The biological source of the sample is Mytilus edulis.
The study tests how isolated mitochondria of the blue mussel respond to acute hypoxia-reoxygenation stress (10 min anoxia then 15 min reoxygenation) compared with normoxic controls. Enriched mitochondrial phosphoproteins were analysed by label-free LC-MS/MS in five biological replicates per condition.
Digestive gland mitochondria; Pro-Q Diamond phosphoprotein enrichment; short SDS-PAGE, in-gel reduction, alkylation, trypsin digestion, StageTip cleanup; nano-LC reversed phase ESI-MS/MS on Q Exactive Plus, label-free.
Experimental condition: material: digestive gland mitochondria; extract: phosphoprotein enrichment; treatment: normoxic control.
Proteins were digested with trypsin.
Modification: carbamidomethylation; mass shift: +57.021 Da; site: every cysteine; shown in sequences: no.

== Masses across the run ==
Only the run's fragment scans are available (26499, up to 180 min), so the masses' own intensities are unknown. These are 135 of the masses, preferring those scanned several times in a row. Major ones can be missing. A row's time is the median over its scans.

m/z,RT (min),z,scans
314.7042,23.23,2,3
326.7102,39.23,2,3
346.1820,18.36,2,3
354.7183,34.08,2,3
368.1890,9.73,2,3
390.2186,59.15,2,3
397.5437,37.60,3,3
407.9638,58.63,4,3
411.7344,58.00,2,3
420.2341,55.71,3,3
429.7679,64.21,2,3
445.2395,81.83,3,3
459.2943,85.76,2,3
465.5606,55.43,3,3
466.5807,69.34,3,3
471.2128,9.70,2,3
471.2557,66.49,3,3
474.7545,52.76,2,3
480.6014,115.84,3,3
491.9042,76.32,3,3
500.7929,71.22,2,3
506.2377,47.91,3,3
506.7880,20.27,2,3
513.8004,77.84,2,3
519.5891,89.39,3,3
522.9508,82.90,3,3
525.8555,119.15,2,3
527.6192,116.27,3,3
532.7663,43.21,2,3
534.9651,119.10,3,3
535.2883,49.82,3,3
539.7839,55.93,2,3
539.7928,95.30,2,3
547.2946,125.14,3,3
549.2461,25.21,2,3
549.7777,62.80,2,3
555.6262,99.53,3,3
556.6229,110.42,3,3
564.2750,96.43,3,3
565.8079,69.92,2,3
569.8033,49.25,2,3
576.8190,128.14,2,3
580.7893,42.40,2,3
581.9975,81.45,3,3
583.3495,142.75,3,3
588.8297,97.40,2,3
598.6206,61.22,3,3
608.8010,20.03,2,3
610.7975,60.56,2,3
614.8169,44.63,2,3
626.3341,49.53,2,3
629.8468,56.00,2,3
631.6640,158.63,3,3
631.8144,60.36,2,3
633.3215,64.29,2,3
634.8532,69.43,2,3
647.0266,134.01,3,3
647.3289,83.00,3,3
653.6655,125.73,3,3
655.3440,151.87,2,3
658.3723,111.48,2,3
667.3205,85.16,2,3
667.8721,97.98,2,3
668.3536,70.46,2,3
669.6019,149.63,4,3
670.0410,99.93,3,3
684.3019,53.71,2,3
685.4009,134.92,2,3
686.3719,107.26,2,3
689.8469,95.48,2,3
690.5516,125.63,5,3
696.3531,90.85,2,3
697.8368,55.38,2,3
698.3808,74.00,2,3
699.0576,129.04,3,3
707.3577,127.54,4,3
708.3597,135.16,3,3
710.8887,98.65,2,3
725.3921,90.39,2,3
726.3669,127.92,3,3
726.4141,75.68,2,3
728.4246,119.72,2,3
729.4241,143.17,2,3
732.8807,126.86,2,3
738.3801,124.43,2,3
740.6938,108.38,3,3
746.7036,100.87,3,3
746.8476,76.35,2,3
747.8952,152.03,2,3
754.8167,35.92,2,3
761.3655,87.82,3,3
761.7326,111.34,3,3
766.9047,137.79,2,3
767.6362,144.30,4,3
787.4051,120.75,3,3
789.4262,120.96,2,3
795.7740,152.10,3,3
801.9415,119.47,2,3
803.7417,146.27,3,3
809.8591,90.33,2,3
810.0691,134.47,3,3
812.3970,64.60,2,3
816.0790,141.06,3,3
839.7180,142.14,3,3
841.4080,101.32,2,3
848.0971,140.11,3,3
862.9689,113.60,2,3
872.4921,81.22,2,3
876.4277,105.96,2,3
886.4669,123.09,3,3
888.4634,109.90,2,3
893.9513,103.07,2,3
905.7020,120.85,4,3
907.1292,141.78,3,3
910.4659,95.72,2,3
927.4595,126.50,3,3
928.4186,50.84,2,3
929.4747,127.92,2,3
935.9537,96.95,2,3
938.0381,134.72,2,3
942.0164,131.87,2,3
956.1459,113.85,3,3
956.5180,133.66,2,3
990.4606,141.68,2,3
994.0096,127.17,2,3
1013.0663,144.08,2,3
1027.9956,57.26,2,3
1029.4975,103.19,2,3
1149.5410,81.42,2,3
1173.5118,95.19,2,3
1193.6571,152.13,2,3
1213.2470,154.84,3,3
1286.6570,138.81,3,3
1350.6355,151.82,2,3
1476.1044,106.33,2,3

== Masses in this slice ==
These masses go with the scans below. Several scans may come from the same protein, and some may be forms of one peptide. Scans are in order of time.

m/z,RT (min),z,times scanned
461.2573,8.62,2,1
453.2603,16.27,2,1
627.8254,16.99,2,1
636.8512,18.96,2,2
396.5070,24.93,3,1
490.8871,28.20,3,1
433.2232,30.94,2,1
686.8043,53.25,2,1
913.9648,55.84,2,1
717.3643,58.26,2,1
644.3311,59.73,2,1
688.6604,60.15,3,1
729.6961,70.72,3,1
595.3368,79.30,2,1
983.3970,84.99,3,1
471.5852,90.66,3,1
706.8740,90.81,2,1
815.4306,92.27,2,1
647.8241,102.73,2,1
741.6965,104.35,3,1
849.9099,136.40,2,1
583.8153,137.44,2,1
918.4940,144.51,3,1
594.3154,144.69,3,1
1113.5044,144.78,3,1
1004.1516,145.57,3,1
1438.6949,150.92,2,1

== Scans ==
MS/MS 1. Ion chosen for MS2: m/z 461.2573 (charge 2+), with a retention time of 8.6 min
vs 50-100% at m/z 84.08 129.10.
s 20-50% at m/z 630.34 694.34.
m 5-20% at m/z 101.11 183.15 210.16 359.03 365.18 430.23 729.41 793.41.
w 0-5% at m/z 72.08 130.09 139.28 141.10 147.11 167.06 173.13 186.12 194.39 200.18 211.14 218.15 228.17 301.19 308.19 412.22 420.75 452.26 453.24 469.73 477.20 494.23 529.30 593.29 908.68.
Assignment: KVTVEM(ox)AK
Est. probability: 99%
Also possible: none
Protein: Uncharacterized protein (MEDL_53270, A0A8S3UF80)
Marked peaks:
Imm-K-17 84.08
y1-18 129.10
y6-64 630.34
y6 694.34
y7-64 729.41
y7 793.41
a1 101.11
y3 365.18
y4-64 430.23
b2-18 210.16
y3-64 301.19
b2 228.17
y1 147.11
Imm-V 72.08
y4 494.23
y1-17 130.09
y4-17 477.20
y5 593.29
b2-17 211.14
a2 200.18
y2 218.15
precursor-18^2 452.26

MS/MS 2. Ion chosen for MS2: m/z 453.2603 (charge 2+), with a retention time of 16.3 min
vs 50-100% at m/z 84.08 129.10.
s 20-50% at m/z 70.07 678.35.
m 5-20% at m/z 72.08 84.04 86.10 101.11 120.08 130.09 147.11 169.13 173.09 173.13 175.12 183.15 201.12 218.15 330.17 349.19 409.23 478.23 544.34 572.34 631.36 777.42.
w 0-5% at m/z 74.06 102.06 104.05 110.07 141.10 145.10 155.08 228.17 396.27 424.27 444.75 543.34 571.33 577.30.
Compared with scan 1, this peptide measures about 15.99 Da lighter. Shared peaks include scan 1's b2, y1 and y2. Shifted by that mass: that scan's y3 to 349.19, y4 to 478.23, y5 to 577.30, y6 to 678.35, y7 to 777.42.
Assignment: KVTVEMAK
Est. probability: 99%
Also possible: none
Protein: Uncharacterized protein (MEDL_53270, A0A8S3UF80)
Marked peaks:
y1-18 129.10
Imm-K-17 84.08
y6 678.35
y1 147.11
Imm-V 72.08
y7 777.42
y3 349.19
y2 218.15
y1-17 130.09
internal TVE 330.17
y2-17 201.12
y4 478.23
Imm-E-18 84.04
a1 101.11
Imm-E 102.06
y5 577.30
precursor-17^2 444.75
Imm-T 74.06
b2 228.17
Imm-M 104.05

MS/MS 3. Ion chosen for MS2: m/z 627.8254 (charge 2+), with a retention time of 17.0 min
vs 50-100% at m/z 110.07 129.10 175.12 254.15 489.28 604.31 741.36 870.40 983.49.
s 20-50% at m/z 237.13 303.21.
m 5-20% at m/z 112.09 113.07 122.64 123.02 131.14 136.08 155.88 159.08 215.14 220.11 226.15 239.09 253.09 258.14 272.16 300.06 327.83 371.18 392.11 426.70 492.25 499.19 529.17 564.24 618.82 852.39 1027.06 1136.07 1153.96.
Assignment: GTILEHDGEKR
Est. probability: 99%
Also possible: none
Protein: Uncharacterized protein (MEDL_21085, A0A8S3RF65)
Marked peaks:
y6 741.36
y7 870.40
y4 489.28
b3-18 254.15
y5 604.31
y1 175.12
y8 983.49
Imm-H 110.07
y2 303.21
y8^2 492.25
y6^2 371.18
y7-18 852.39
b3 272.16
b2 159.08
precursor-18^2 618.82
internal HD 253.09
internal EK 258.14
Imm-R-17 112.09
internal TI 215.14
y7-18^2 426.70

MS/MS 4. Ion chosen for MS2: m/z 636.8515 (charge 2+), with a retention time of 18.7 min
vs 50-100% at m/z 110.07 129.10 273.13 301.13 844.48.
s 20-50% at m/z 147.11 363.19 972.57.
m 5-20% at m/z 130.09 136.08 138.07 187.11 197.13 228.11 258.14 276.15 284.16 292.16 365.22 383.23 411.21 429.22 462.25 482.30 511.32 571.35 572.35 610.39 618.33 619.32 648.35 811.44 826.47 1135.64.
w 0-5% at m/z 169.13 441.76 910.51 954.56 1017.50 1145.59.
Assignment: HYKPVSVVSEK
Est. probability: 99%
Also possible: none
Protein: Actin-modulator (MEDL_13851, A0A8S3QXW2)
Marked peaks:
b2 301.13
Imm-H 110.07
a2 273.13
y8 844.48
y1-18 129.10
y9 972.57
y1 147.11
y3 363.19
internal PVSV 383.23
y10 1135.64
y1-17 130.09
y6 648.35
y4 462.25
Imm-Y 136.08
b3 429.22
y2-18 258.14
internal YK 292.16
b3-18 411.21
internal PVS 284.16
y2 276.15
y8-18 826.47
internal PVSVV 482.30
internal VS 187.11
internal PV 197.13
b7 811.44
b8 910.51
internal PV-28 169.13
y9-18 954.56

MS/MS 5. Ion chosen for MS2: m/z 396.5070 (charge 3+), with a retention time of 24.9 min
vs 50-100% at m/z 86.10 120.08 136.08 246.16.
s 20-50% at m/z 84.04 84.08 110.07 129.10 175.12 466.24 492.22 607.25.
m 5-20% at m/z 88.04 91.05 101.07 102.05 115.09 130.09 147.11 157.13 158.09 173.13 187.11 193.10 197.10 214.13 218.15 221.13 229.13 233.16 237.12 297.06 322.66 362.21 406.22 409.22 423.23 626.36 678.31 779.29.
Assignment: GRYDDDGYAR
Est. probability: 99%
Also possible: none
Protein: NRCAM (MEDL_45209, A0A8S3TMN7)
Marked peaks:
Imm-Y 136.08
y2 246.16
y1 175.12
y4 466.24
b4 492.22
b2-17 197.10
Imm-D 88.04
y1-17 158.09
y3 409.22
b2 214.13
y2-17 229.13
b7 779.29

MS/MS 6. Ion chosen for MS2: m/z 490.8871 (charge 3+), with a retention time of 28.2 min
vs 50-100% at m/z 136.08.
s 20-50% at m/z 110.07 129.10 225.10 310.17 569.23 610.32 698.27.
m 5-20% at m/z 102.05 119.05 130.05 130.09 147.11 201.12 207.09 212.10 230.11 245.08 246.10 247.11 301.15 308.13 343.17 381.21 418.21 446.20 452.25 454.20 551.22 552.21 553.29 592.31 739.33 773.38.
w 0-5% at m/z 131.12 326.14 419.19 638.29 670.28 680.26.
Assignment: HSTQDEYGTAAYK
Est. probability: 99%
Also possible: none
Protein: Actin-modulator (MEDL_13851, A0A8S3QXW2)
Marked peaks:
Imm-Y 136.08
y6 610.32
b5 569.23
Imm-H 110.07
y1-18 129.10
b6 698.27
b2 225.10
y2 310.17
Imm-E 102.05
y1 147.11
y7 773.38
y1-17 130.09
y3 381.21
b4 454.20
y4 452.25
internal TQ-18 212.10
internal GTAA 301.15
y6-18 592.31
b2-18 207.09
b3-18 308.13
b5-18 551.22
y5 553.29
internal TQ 230.11
b5-17 552.21
internal DE 245.08
a6 670.28
b6-18 680.26
b3 326.14

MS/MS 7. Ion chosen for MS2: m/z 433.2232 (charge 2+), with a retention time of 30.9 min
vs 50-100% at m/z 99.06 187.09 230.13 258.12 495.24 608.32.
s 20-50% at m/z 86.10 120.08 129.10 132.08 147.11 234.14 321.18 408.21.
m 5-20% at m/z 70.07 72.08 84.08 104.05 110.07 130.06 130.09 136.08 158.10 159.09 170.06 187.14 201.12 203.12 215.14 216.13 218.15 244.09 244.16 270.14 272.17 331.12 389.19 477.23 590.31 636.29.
Assignment: AWISSSSK
Est. probability: 99%
Also possible: none
Protein: Uncharacterized protein (MEDL_53270, A0A8S3UF80)
Marked peaks:
y6 608.32
a2 230.13
y5 495.24
b2 258.12
Imm-L/I 86.10
y2 234.14
y1-18 129.10
y4 408.21
y1 147.11
y3 321.18
Imm-K-17 84.08
Imm-W 159.09
y6-18 590.31
y2-18 216.13
y1-17 130.09
y7-17^2 389.19
y5-18 477.23
internal IS 201.12

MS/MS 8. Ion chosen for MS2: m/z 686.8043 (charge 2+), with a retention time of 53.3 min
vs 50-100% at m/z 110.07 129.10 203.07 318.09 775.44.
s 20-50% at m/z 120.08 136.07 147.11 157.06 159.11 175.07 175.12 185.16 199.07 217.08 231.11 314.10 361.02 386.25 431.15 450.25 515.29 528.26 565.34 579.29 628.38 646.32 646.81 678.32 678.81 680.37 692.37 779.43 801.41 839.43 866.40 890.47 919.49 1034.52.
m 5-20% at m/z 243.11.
Assignment: SDDTDFIEM(ox)RK
Est. probability: 99%
Also possible: none
Protein: Uncharacterized protein (MEDL_53270, A0A8S3UF80)
Marked peaks:
y1-18 129.10
b3 318.09
b2 203.07
y6-64 775.44
y5-64 628.38
Imm-F 120.08
y4-64 515.29
y7-64 890.47
a2 175.07
y4 579.29
y5 692.37
y3-64 386.25
y1 147.11
y3 450.25
y6 839.43
y8^2 528.26

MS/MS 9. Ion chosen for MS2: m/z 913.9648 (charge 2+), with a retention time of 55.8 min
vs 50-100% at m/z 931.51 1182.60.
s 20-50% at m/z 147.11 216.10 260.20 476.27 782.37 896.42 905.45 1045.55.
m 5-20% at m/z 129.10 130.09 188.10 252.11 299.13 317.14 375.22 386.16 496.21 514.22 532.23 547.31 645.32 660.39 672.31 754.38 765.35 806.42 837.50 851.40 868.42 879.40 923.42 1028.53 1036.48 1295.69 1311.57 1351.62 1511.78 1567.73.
Assignment: NTTSQIHNPSSLATDLK
Est. probability: 99%
Also possible: none
Protein: Uncharacterized protein (MEDL_53270, A0A8S3UF80)
Marked peaks:
y9 931.51
y11 1182.60
y10 1045.55
b8 896.42
y2 260.20
b2 216.10
b7 782.37
precursor-17^2 905.45
y1 147.11
y4 476.27
y5 547.31
b5 532.23
b4-18 386.16
y12 1295.69
b15 1567.73
y3 375.22
y1-18 129.10
a8 868.42
b3 317.14
b3-18 299.13
y1-17 130.09
a7 754.38
internal HN 252.11
b6 645.32
b8-17 879.40
y6 660.39
a2 188.10
b5-18 514.22
y15^2 806.42
b7-17 765.35
y10-17 1028.53

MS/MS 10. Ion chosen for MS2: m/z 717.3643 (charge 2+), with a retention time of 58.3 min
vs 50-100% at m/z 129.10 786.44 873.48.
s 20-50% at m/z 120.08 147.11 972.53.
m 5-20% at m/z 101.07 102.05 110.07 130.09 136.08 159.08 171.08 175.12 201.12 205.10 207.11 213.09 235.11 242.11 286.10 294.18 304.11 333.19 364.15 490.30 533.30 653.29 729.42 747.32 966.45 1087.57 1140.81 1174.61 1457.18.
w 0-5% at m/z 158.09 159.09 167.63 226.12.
Assignment: ASTSDVSGPVTGSLR
Est. probability: 99%
Also possible: none
Protein: Uncharacterized protein (MEDL_21085, A0A8S3RF65)
Marked peaks:
y9 873.48
y8 786.44
y7 729.42
y12 1174.61
y1 175.12
internal TSD-18 286.10
y11 1087.57
internal VT 201.12
b3-18 242.11
b2 159.08
y5 533.30
internal TSD 304.11
y1-17 158.09

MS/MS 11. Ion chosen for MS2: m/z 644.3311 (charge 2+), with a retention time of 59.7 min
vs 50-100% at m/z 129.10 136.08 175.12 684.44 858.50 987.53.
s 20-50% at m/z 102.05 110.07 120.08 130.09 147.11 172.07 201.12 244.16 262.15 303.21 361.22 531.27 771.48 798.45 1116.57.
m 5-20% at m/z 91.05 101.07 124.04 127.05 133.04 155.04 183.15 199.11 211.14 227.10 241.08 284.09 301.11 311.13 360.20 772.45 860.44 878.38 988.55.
Assignment: GNEESSPLLVSR
Est. probability: 99%
Also possible: none
Protein: Phosphatidylinositol 4-kinase type 2 (MEDL_42569, A0A8S3T823)
Marked peaks:
y6 684.44
y8 858.50
y1 175.12
y9 987.53
Imm-E 102.05
b2 172.07
y7 771.48
y2 262.15
y10 1116.57
y3 361.22
b3-17 284.09
b3 301.11
internal PL-28 183.15
b2-17 155.04
internal PL 211.14

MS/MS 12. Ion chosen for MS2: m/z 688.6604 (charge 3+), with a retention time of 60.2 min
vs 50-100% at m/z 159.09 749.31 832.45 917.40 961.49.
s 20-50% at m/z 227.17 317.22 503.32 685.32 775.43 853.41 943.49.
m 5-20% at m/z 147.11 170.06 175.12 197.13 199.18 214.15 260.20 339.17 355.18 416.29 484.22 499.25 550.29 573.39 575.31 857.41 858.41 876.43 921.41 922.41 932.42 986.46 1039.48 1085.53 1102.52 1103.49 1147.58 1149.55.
Assignment: KESAM(ox)GEPAWEGSGQSVGLK
Est. probability: 99%
Also possible: none
Protein: Actin-modulator (MEDL_13851, A0A8S3QXW2)
Marked peaks:
y9 832.45
Imm-W 159.09
b9 917.40
b7 749.31
y10 961.49
y3 317.22
b9-64 853.41
y5 503.32
y8 775.43
b7-64 685.32
y10-18 943.49
b10 1103.49
y11 1147.58
y4 416.29
b10-64 1039.48
internal PAW 355.18
y1 147.11
y2 260.20
b5-64 499.25
internal EPAW 484.22

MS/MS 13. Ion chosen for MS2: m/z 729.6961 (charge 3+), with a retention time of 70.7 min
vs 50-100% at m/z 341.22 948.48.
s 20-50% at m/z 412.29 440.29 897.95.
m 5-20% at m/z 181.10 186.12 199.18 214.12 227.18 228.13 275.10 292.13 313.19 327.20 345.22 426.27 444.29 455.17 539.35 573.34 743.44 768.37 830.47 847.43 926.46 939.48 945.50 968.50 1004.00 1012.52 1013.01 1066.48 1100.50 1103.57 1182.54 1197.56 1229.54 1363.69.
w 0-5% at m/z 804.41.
Assignment: YQTTSSRPYGTDSGIEVLGR
Est. probability: 99%
Also possible: none
Protein: Uncharacterized protein (MEDL_21085, A0A8S3RF65)
Marked peaks:
y18^2 948.48
y17^2 897.95
y8 830.47
y13 1363.69
b2 292.13
y19-17^2 1004.00
y16^2 847.43
y5 573.34
y4 444.29
y19^2 iso1 1013.01
y18-18^2 939.48
b2-17 275.10
y19^2 1012.52
y7 743.44
y9 945.50
y11 1103.57
y3 345.22

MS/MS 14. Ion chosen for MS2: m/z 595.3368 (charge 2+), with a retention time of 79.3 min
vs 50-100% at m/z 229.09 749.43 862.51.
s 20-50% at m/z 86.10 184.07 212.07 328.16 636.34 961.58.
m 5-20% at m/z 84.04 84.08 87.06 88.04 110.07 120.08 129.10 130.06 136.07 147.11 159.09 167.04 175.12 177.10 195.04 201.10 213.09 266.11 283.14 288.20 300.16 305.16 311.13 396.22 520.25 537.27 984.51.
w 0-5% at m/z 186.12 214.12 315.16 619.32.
Assignment: NNVLIVNTFR
Est. probability: 99%
Also possible: none
Protein: Uncharacterized protein (MEDL_53270, A0A8S3UF80)
Marked peaks:
y7 862.51
b2 229.09
y6 749.43
y5 636.34
b3 328.16
Imm-L/I 86.10
b2-17 212.07
y8 961.58
y4 537.27
b3-17 311.13
a1 87.06
Imm-F 120.08
y1 175.12
a2 201.10
y2-17 305.16
y4-17 520.25
a3 300.16
internal NV 214.12
internal VNT 315.16
y5-17 619.32
internal NV-28 186.12

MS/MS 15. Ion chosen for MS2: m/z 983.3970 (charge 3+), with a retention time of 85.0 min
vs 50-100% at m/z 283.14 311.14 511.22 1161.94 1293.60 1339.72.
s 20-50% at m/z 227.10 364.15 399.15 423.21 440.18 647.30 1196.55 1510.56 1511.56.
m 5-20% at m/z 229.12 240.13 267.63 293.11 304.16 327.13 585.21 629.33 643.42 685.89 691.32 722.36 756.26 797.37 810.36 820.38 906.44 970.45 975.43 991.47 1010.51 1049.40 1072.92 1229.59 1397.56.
Assignment: FYEAIPEGDADEVDSDDEEEGDDEKK isolated at M+2
Est. probability: 90%
Also possible: none
Protein: Actin-modulator (MEDL_13851, A0A8S3QXW2)
Marked peaks:
a2 283.14
b2 311.14
y21^2 1161.94
b4 511.22
b3 440.18
internal YEA 364.15
internal PEGD 399.15
y13 iso1 1511.56
y13 1510.56
y6 691.32
internal PEGDAD 585.21

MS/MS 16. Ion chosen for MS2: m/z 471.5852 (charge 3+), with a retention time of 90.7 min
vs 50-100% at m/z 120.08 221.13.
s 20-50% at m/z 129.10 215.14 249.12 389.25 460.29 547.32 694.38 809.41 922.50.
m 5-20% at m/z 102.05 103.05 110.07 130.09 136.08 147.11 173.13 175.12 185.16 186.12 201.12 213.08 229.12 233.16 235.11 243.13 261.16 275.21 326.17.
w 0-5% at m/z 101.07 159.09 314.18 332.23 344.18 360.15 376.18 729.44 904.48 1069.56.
Assignment: LETFLDFSAGGKK
Est. probability: 99%
Also possible: none
Protein: Uncharacterized protein (MEDL_53270, A0A8S3UF80)
Marked peaks:
Imm-F 120.08
internal TF-28 221.13
y1-18 129.10
a2 215.14
y8 809.41
y9 922.50
y6 547.32
internal TF 249.12
y5 460.29
y4 389.25
y7 694.38
b2 243.13
internal GK 186.12
internal FL-28 233.16
y1 147.11
Imm-E 102.05
y1-17 130.09
internal FS 235.11
y2 275.21
b3-18 326.17
internal FL 261.16
internal LD 229.12
internal LD-28 201.12
y10 1069.56
y3 332.23
internal FLD 376.18
b3 344.18
y9-18 904.48
internal AGGK 314.18

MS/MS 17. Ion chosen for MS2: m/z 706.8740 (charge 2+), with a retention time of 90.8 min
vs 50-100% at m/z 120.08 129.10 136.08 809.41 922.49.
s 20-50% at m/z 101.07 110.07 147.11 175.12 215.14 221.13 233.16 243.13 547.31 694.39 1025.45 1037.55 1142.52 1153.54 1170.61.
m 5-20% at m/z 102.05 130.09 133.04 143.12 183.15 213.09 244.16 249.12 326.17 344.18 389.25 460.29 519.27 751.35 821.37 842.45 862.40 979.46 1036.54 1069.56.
The same neutral mass as scan 16, in a different charge state and at about the same time. The peaks in common include that scan's y1, y4, y5, y6, y7, y8, y9 and y10.
Assignment: LETFLDFSAGGKK
Est. probability: 99%
Also possible: none
Protein: Uncharacterized protein (MEDL_53270, A0A8S3UF80)
Marked peaks:
Imm-F 120.08
y8 809.41
y9 922.49
y1-18 129.10
a2 215.14
b2 243.13
y7 694.39
internal TF-28 221.13
y11 1170.61
y1 147.11
y6 547.31
internal TF 249.12
y10 1069.56
b3 344.18
Imm-E 102.05
b3-18 326.17
y1-17 130.09
y5 460.29
y4 389.25

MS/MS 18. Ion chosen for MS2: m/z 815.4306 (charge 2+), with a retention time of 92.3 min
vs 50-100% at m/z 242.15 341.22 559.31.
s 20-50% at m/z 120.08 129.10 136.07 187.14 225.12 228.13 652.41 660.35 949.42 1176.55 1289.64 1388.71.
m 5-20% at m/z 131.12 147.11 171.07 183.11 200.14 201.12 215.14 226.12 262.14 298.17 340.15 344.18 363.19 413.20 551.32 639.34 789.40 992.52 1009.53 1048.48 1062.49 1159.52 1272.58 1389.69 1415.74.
Assignment: LQVLNLCETPVTDK
Est. probability: 99%
Also possible: none
Protein: C-Maf-inducing protein (MEDL_776, A0A8S3PPE3)
Marked peaks:
b2 242.15
y5 559.31
b3 341.22
y10 1176.55
y8 949.42
y11 1289.64
y1-18 129.10
y6 660.35
internal QV 228.13
b2-17 225.12
y12 1388.71
internal QV-28 200.14
y7 789.40
y1 147.11
internal VT 201.12
internal VT-18 183.11
y3 363.19
y10-17 1159.52
b5-17 551.32
internal TPV 298.17
internal PVTD 413.20
y2 262.14

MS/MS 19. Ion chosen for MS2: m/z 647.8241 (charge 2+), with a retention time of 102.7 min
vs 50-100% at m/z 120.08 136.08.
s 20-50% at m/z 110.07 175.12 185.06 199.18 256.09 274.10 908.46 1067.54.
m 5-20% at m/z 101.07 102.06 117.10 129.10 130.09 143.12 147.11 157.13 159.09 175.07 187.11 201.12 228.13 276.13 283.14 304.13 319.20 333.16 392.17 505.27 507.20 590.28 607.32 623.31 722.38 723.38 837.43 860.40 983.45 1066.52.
Assignment: DSAIAGFQWATK
Est. probability: 99%
Also possible: none
Protein: EEF2 (MEDL_37156, A0A8S3SSX2)
Marked peaks:
Imm-F 120.08
b3-18 256.09
b2-18 185.06
y8 908.46
b3 274.10
y7 837.43
y1-18 129.10
y1 147.11
Imm-Q 101.07
y4 505.27
y1-17 130.09
internal GFQ 333.16
a2 175.07
Imm-W 159.09
internal FQ 276.13
y3 319.20

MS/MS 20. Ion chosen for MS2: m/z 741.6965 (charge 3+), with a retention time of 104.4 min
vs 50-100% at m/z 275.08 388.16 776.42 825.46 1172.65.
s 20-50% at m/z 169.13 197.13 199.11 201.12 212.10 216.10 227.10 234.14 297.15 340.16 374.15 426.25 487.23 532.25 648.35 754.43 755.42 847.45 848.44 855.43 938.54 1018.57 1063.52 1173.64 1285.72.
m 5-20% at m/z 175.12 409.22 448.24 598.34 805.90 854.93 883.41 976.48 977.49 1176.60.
Assignment: NCLVPNQGYLSEAGASLVDSK isolated at M+1
Est. probability: 99%
Also possible: none
Protein: Phosphatidylinositol 4-kinase type 2 (MEDL_42569, A0A8S3T823)
Marked peaks:
b3 388.16
b2 275.08
y8 776.42
y11 1063.52
y9 847.45
b4 487.23
y6 648.35
y2 234.14
internal PNQ 340.16
internal GAS 216.10
y12 1176.60
y4 448.24
b8 883.41
y10 976.48

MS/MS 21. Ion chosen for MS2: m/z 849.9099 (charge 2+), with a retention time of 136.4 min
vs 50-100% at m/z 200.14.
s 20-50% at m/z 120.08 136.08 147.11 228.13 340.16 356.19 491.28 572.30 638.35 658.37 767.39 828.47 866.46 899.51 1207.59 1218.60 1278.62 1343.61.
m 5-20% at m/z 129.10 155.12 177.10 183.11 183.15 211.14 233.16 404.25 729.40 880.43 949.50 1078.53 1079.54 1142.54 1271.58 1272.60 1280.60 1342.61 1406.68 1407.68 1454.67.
Assignment: unidentified
Seems to contain ions of: NIQAEEM(ox)VEFSSGLK (2+), giving y1 147.11, b2 228.13, b3 356.19, y4 404.25, y5 491.28, y6 638.35, y7 767.39, y8 866.46, y10 1142.54, y11 1271.58, y12 1342.61

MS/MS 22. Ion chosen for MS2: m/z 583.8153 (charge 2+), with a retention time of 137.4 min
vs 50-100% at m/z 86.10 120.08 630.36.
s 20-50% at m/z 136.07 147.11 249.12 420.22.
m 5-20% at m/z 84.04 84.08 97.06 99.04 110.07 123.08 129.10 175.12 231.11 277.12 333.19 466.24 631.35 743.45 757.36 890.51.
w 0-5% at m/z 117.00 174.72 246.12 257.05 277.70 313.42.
Assignment: EFFLPLSWK
Est. probability: 99%
Also possible: none
Protein: Beta-glucuronidase (MEDL_20161, A0A8S3RL32)
Marked peaks:
Imm-F 120.08
Imm-L/I 86.10
y5 630.36
a2 249.12
y1 147.11
y3 420.22
b2 277.12
Imm-K-17 84.08
y1-18 129.10
Imm-E-18 84.04
y2 333.19
y6 743.45
y7 890.51

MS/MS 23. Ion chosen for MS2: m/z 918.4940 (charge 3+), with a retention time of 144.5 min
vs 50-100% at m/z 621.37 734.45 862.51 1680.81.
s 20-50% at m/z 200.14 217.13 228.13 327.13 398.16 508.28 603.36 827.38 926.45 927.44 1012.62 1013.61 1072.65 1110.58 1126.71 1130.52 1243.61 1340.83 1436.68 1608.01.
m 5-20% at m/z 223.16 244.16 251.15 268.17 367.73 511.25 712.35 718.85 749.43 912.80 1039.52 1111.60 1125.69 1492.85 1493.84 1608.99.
Assignment: HILGSLLQPIPFPNDAIVDETFTSK isolated at M+1
Est. probability: 99%
Also possible: none
Protein: C-Maf-inducing protein (MEDL_776, A0A8S3PPE3)
Marked peaks:
b8 862.51
y15 1680.81
b6 621.37
b7 734.45
y13 1436.68
y8 926.45
internal PNDA 398.16
y10 1110.58
b10 1072.65
b6-18 603.36
internal PND 327.13
y7 827.38
b5 508.28
y13^2 718.85
b7^2 367.73
y6 712.35
y9 1039.52
internal PNDAI 511.25
b2 251.15
a2 223.16

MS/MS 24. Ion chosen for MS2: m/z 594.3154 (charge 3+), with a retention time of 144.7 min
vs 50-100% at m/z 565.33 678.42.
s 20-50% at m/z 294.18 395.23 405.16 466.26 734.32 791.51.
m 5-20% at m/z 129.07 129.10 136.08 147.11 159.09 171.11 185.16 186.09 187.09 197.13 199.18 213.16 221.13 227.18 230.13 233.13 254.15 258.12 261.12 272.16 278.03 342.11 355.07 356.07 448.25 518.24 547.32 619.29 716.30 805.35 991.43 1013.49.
Assignment: AWM(ox)ITDAGQIIVATFK
Est. probability: 99%
Also possible: none
Protein: Uncharacterized protein (MEDL_53270, A0A8S3UF80)
Marked peaks:
y6 678.42
y5 565.33
y4 466.26
y7 791.51
y2 294.18
b3 405.16
y3 395.23
b6 734.32
y1-18 129.10
internal II-28 199.18
y1 147.11
y4-18 448.25
b2 258.12
b7 805.35
internal GQ 186.09
internal M(ox)I-28 233.13
internal IV 213.16
internal VAT-18 254.15
internal IV-28 185.16
internal II 227.18
Imm-W 159.09
internal VAT 272.16
internal M(ox)I 261.12
b5 619.29
a2 230.13
b4 518.24
internal AG 129.07
internal VA 171.11
y5-18 547.32

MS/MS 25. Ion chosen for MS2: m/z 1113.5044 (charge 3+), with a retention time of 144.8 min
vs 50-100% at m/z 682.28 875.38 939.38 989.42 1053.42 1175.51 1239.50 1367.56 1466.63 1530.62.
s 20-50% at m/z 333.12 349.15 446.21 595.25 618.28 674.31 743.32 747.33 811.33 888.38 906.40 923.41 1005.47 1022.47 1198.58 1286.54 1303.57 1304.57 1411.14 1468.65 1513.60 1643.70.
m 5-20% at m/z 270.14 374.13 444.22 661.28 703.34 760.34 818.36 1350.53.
Assignment: SSLNSGDVYVLDLGM(ox)QIYQWNGAESSGM(ox)ER
Est. probability: 90%
Also possible: none
Protein: Actin-modulator (MEDL_13851, A0A8S3QXW2)
Marked peaks:
y11 1239.50
y10 1053.42
y9 939.38
y13 1530.62
y10-64 989.42
y11-64 1175.51
y13-64 1466.63
y6 682.28
y12 1367.56
y9-64 875.38
y7 811.33
y12-64 iso1 1304.57
y6-64 618.28
internal LGM(ox)Q 446.21
y12-64 1303.57
y13-17 1513.60
b10 1022.47
y7-64 747.33
b8-17 743.32
b9 923.41
y14 1643.70
y5 595.25
internal GM(ox)Q 333.12
y12-17 1350.53
b7 661.28
b8 760.34
y4-64 444.22
internal NSGD 374.13
y8-64 818.36
b3-18 270.14

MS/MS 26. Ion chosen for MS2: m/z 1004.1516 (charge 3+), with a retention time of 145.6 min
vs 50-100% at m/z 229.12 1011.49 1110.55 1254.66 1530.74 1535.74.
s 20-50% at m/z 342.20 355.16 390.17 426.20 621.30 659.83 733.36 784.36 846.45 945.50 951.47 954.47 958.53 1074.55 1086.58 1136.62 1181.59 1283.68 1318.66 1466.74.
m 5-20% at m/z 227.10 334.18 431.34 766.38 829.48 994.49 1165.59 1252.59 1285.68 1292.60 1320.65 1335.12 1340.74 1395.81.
Assignment: IM(ox)EPVFLVEIQCPEQAVGGIYSCLNK
Est. probability: 90%
Also possible: none
Protein: EEF2 (MEDL_37156, A0A8S3SSX2)
Marked peaks:
y9 1011.49
internal VE 229.12
y14 1535.74
y10 1110.55
b7 846.45
internal LVE 342.20
y6 784.36
b6 733.36
y5 621.30
y11 1181.59
internal PEQ 355.16
internal PEQA 426.20
b9 1074.55
b8 945.50
y8 954.47
b3 390.17
internal EP 227.10
internal GIY 334.18

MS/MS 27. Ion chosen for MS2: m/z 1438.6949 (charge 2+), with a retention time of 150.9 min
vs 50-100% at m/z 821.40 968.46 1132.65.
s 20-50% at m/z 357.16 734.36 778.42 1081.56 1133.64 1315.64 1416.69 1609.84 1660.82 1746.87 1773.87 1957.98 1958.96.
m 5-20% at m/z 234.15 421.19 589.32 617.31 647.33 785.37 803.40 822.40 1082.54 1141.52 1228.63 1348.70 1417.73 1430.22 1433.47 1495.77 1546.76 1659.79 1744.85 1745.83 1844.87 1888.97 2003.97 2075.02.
Assignment: SDVPVCFLNALNETSFLFSSGNEISK isolated at M+1
Est. probability: 70%
Also possible: SDVPVCFLN(deam)ALNETSFLFSSGNEISK (prob. 10%); SDVPVCFLNALN(deam)ETSFLFSSGNEISK (prob. 10%)
Protein: Uncharacterized protein (MEDL_53270, A0A8S3UF80)
Marked peaks (first sequence):
y8 821.40
y9 968.46
y13 1416.69
internal PVC 357.16
y12 1315.64
y7 734.36
y10 1081.56
y18 1957.98
y15 1659.79
internal CFL 421.19
internal PVCFL 617.31
y6 647.33
y11 1228.63
y8-18 803.40
y2 234.15

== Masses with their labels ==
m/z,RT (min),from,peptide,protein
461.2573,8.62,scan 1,KVTVEM(ox)AK,Uncharacterized protein (A0A8S3UF80)
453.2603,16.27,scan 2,KVTVEMAK,Uncharacterized protein (A0A8S3UF80)
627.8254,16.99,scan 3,GTILEHDGEKR,Uncharacterized protein (A0A8S3RF65)
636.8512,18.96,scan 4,HYKPVSVVSEK,Actin-modulator (A0A8S3QXW2)
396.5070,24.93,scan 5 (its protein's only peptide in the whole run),GRYDDDGYAR,NRCAM (A0A8S3TMN7) (rests on one peptide)
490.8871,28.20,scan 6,HSTQDEYGTAAYK,Actin-modulator (A0A8S3QXW2)
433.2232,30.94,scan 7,AWISSSSK,Uncharacterized protein (A0A8S3UF80)
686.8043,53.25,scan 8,SDDTDFIEM(ox)RK,Uncharacterized protein (A0A8S3UF80)
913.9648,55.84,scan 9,NTTSQIHNPSSLATDLK,Uncharacterized protein (A0A8S3UF80)
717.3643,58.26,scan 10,ASTSDVSGPVTGSLR,Uncharacterized protein (A0A8S3RF65)
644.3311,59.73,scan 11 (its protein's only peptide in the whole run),GNEESSPLLVSR,Phosphatidylinositol 4-kinase type 2 (A0A8S3T823) (rests on one peptide)
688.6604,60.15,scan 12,KESAM(ox)GEPAWEGSGQSVGLK,Actin-modulator (A0A8S3QXW2)
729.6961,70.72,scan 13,YQTTSSRPYGTDSGIEVLGR,Uncharacterized protein (A0A8S3RF65)
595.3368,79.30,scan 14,NNVLIVNTFR,Uncharacterized protein (A0A8S3UF80)
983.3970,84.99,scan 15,FYEAIPEGDADEVDSDDEEEGDDEKK isolated at M+2,Actin-modulator (A0A8S3QXW2)
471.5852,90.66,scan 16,LETFLDFSAGGKK,Uncharacterized protein (A0A8S3UF80)
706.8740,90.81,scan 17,LETFLDFSAGGKK,Uncharacterized protein (A0A8S3UF80)
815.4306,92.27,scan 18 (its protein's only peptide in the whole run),LQVLNLCETPVTDK,C-Maf-inducing protein (A0A8S3PPE3) (rests on one peptide)
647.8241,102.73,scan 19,DSAIAGFQWATK,EEF2 (A0A8S3SSX2)
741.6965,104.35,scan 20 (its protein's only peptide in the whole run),NCLVPNQGYLSEAGASLVDSK isolated at M+1,Phosphatidylinositol 4-kinase type 2 (A0A8S3T823) (rests on one peptide)
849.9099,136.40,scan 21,no label,-
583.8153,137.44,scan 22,EFFLPLSWK,Beta-glucuronidase (A0A8S3RL32)
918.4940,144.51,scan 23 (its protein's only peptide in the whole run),HILGSLLQPIPFPNDAIVDETFTSK isolated at M+1,C-Maf-inducing protein (A0A8S3PPE3) (rests on one peptide)
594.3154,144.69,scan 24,AWM(ox)ITDAGQIIVATFK,Uncharacterized protein (A0A8S3UF80)
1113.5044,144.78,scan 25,SSLNSGDVYVLDLGM(ox)QIYQWNGAESSGM(ox)ER,Actin-modulator (A0A8S3QXW2)
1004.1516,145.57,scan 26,IM(ox)EPVFLVEIQCPEQAVGGIYSCLNK,EEF2 (A0A8S3SSX2)
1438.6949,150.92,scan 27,SDVPVCFLNALNETSFLFSSGNEISK isolated at M+1 (uncertain),Uncharacterized protein (A0A8S3UF80)

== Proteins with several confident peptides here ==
- Scans 1, 2, 7, 8, 9, 14, 16, 17, 24 and 27: 8 peptides of Uncharacterized protein (MEDL_53270, A0A8S3UF80). These scans cover residues 127-137, 171-178, 195-220, 231-243, 348-374, 380-387 and 430-445 of its 458 residues.
- Scans 3, 10 and 13: 3 peptides of Uncharacterized protein (MEDL_21085, A0A8S3RF65). These scans cover residues 335-360 and 362-381 of its 519 residues.
- Scans 4, 6, 12, 15 and 25: 5 peptides of Actin-modulator (MEDL_13851, A0A8S3QXW2). These scans cover residues 30-49, 101-113, 188-217, 287-312 and 382-392 of its 404 residues.
- Scans 11 and 20: 2 peptides of Phosphatidylinositol 4-kinase type 2 (MEDL_42569, A0A8S3T823). These scans cover residues 39-50 and 140-160 of its 218 residues.
- Scans 18 and 23: 2 peptides of C-Maf-inducing protein (MEDL_776, A0A8S3PPE3). These scans cover residues 424-448 and 694-707 of its 754 residues.
- Scans 19 and 26: 2 peptides of EEF2 (MEDL_37156, A0A8S3SSX2). These scans cover residues 376-387 and 439-464 of its 520 residues.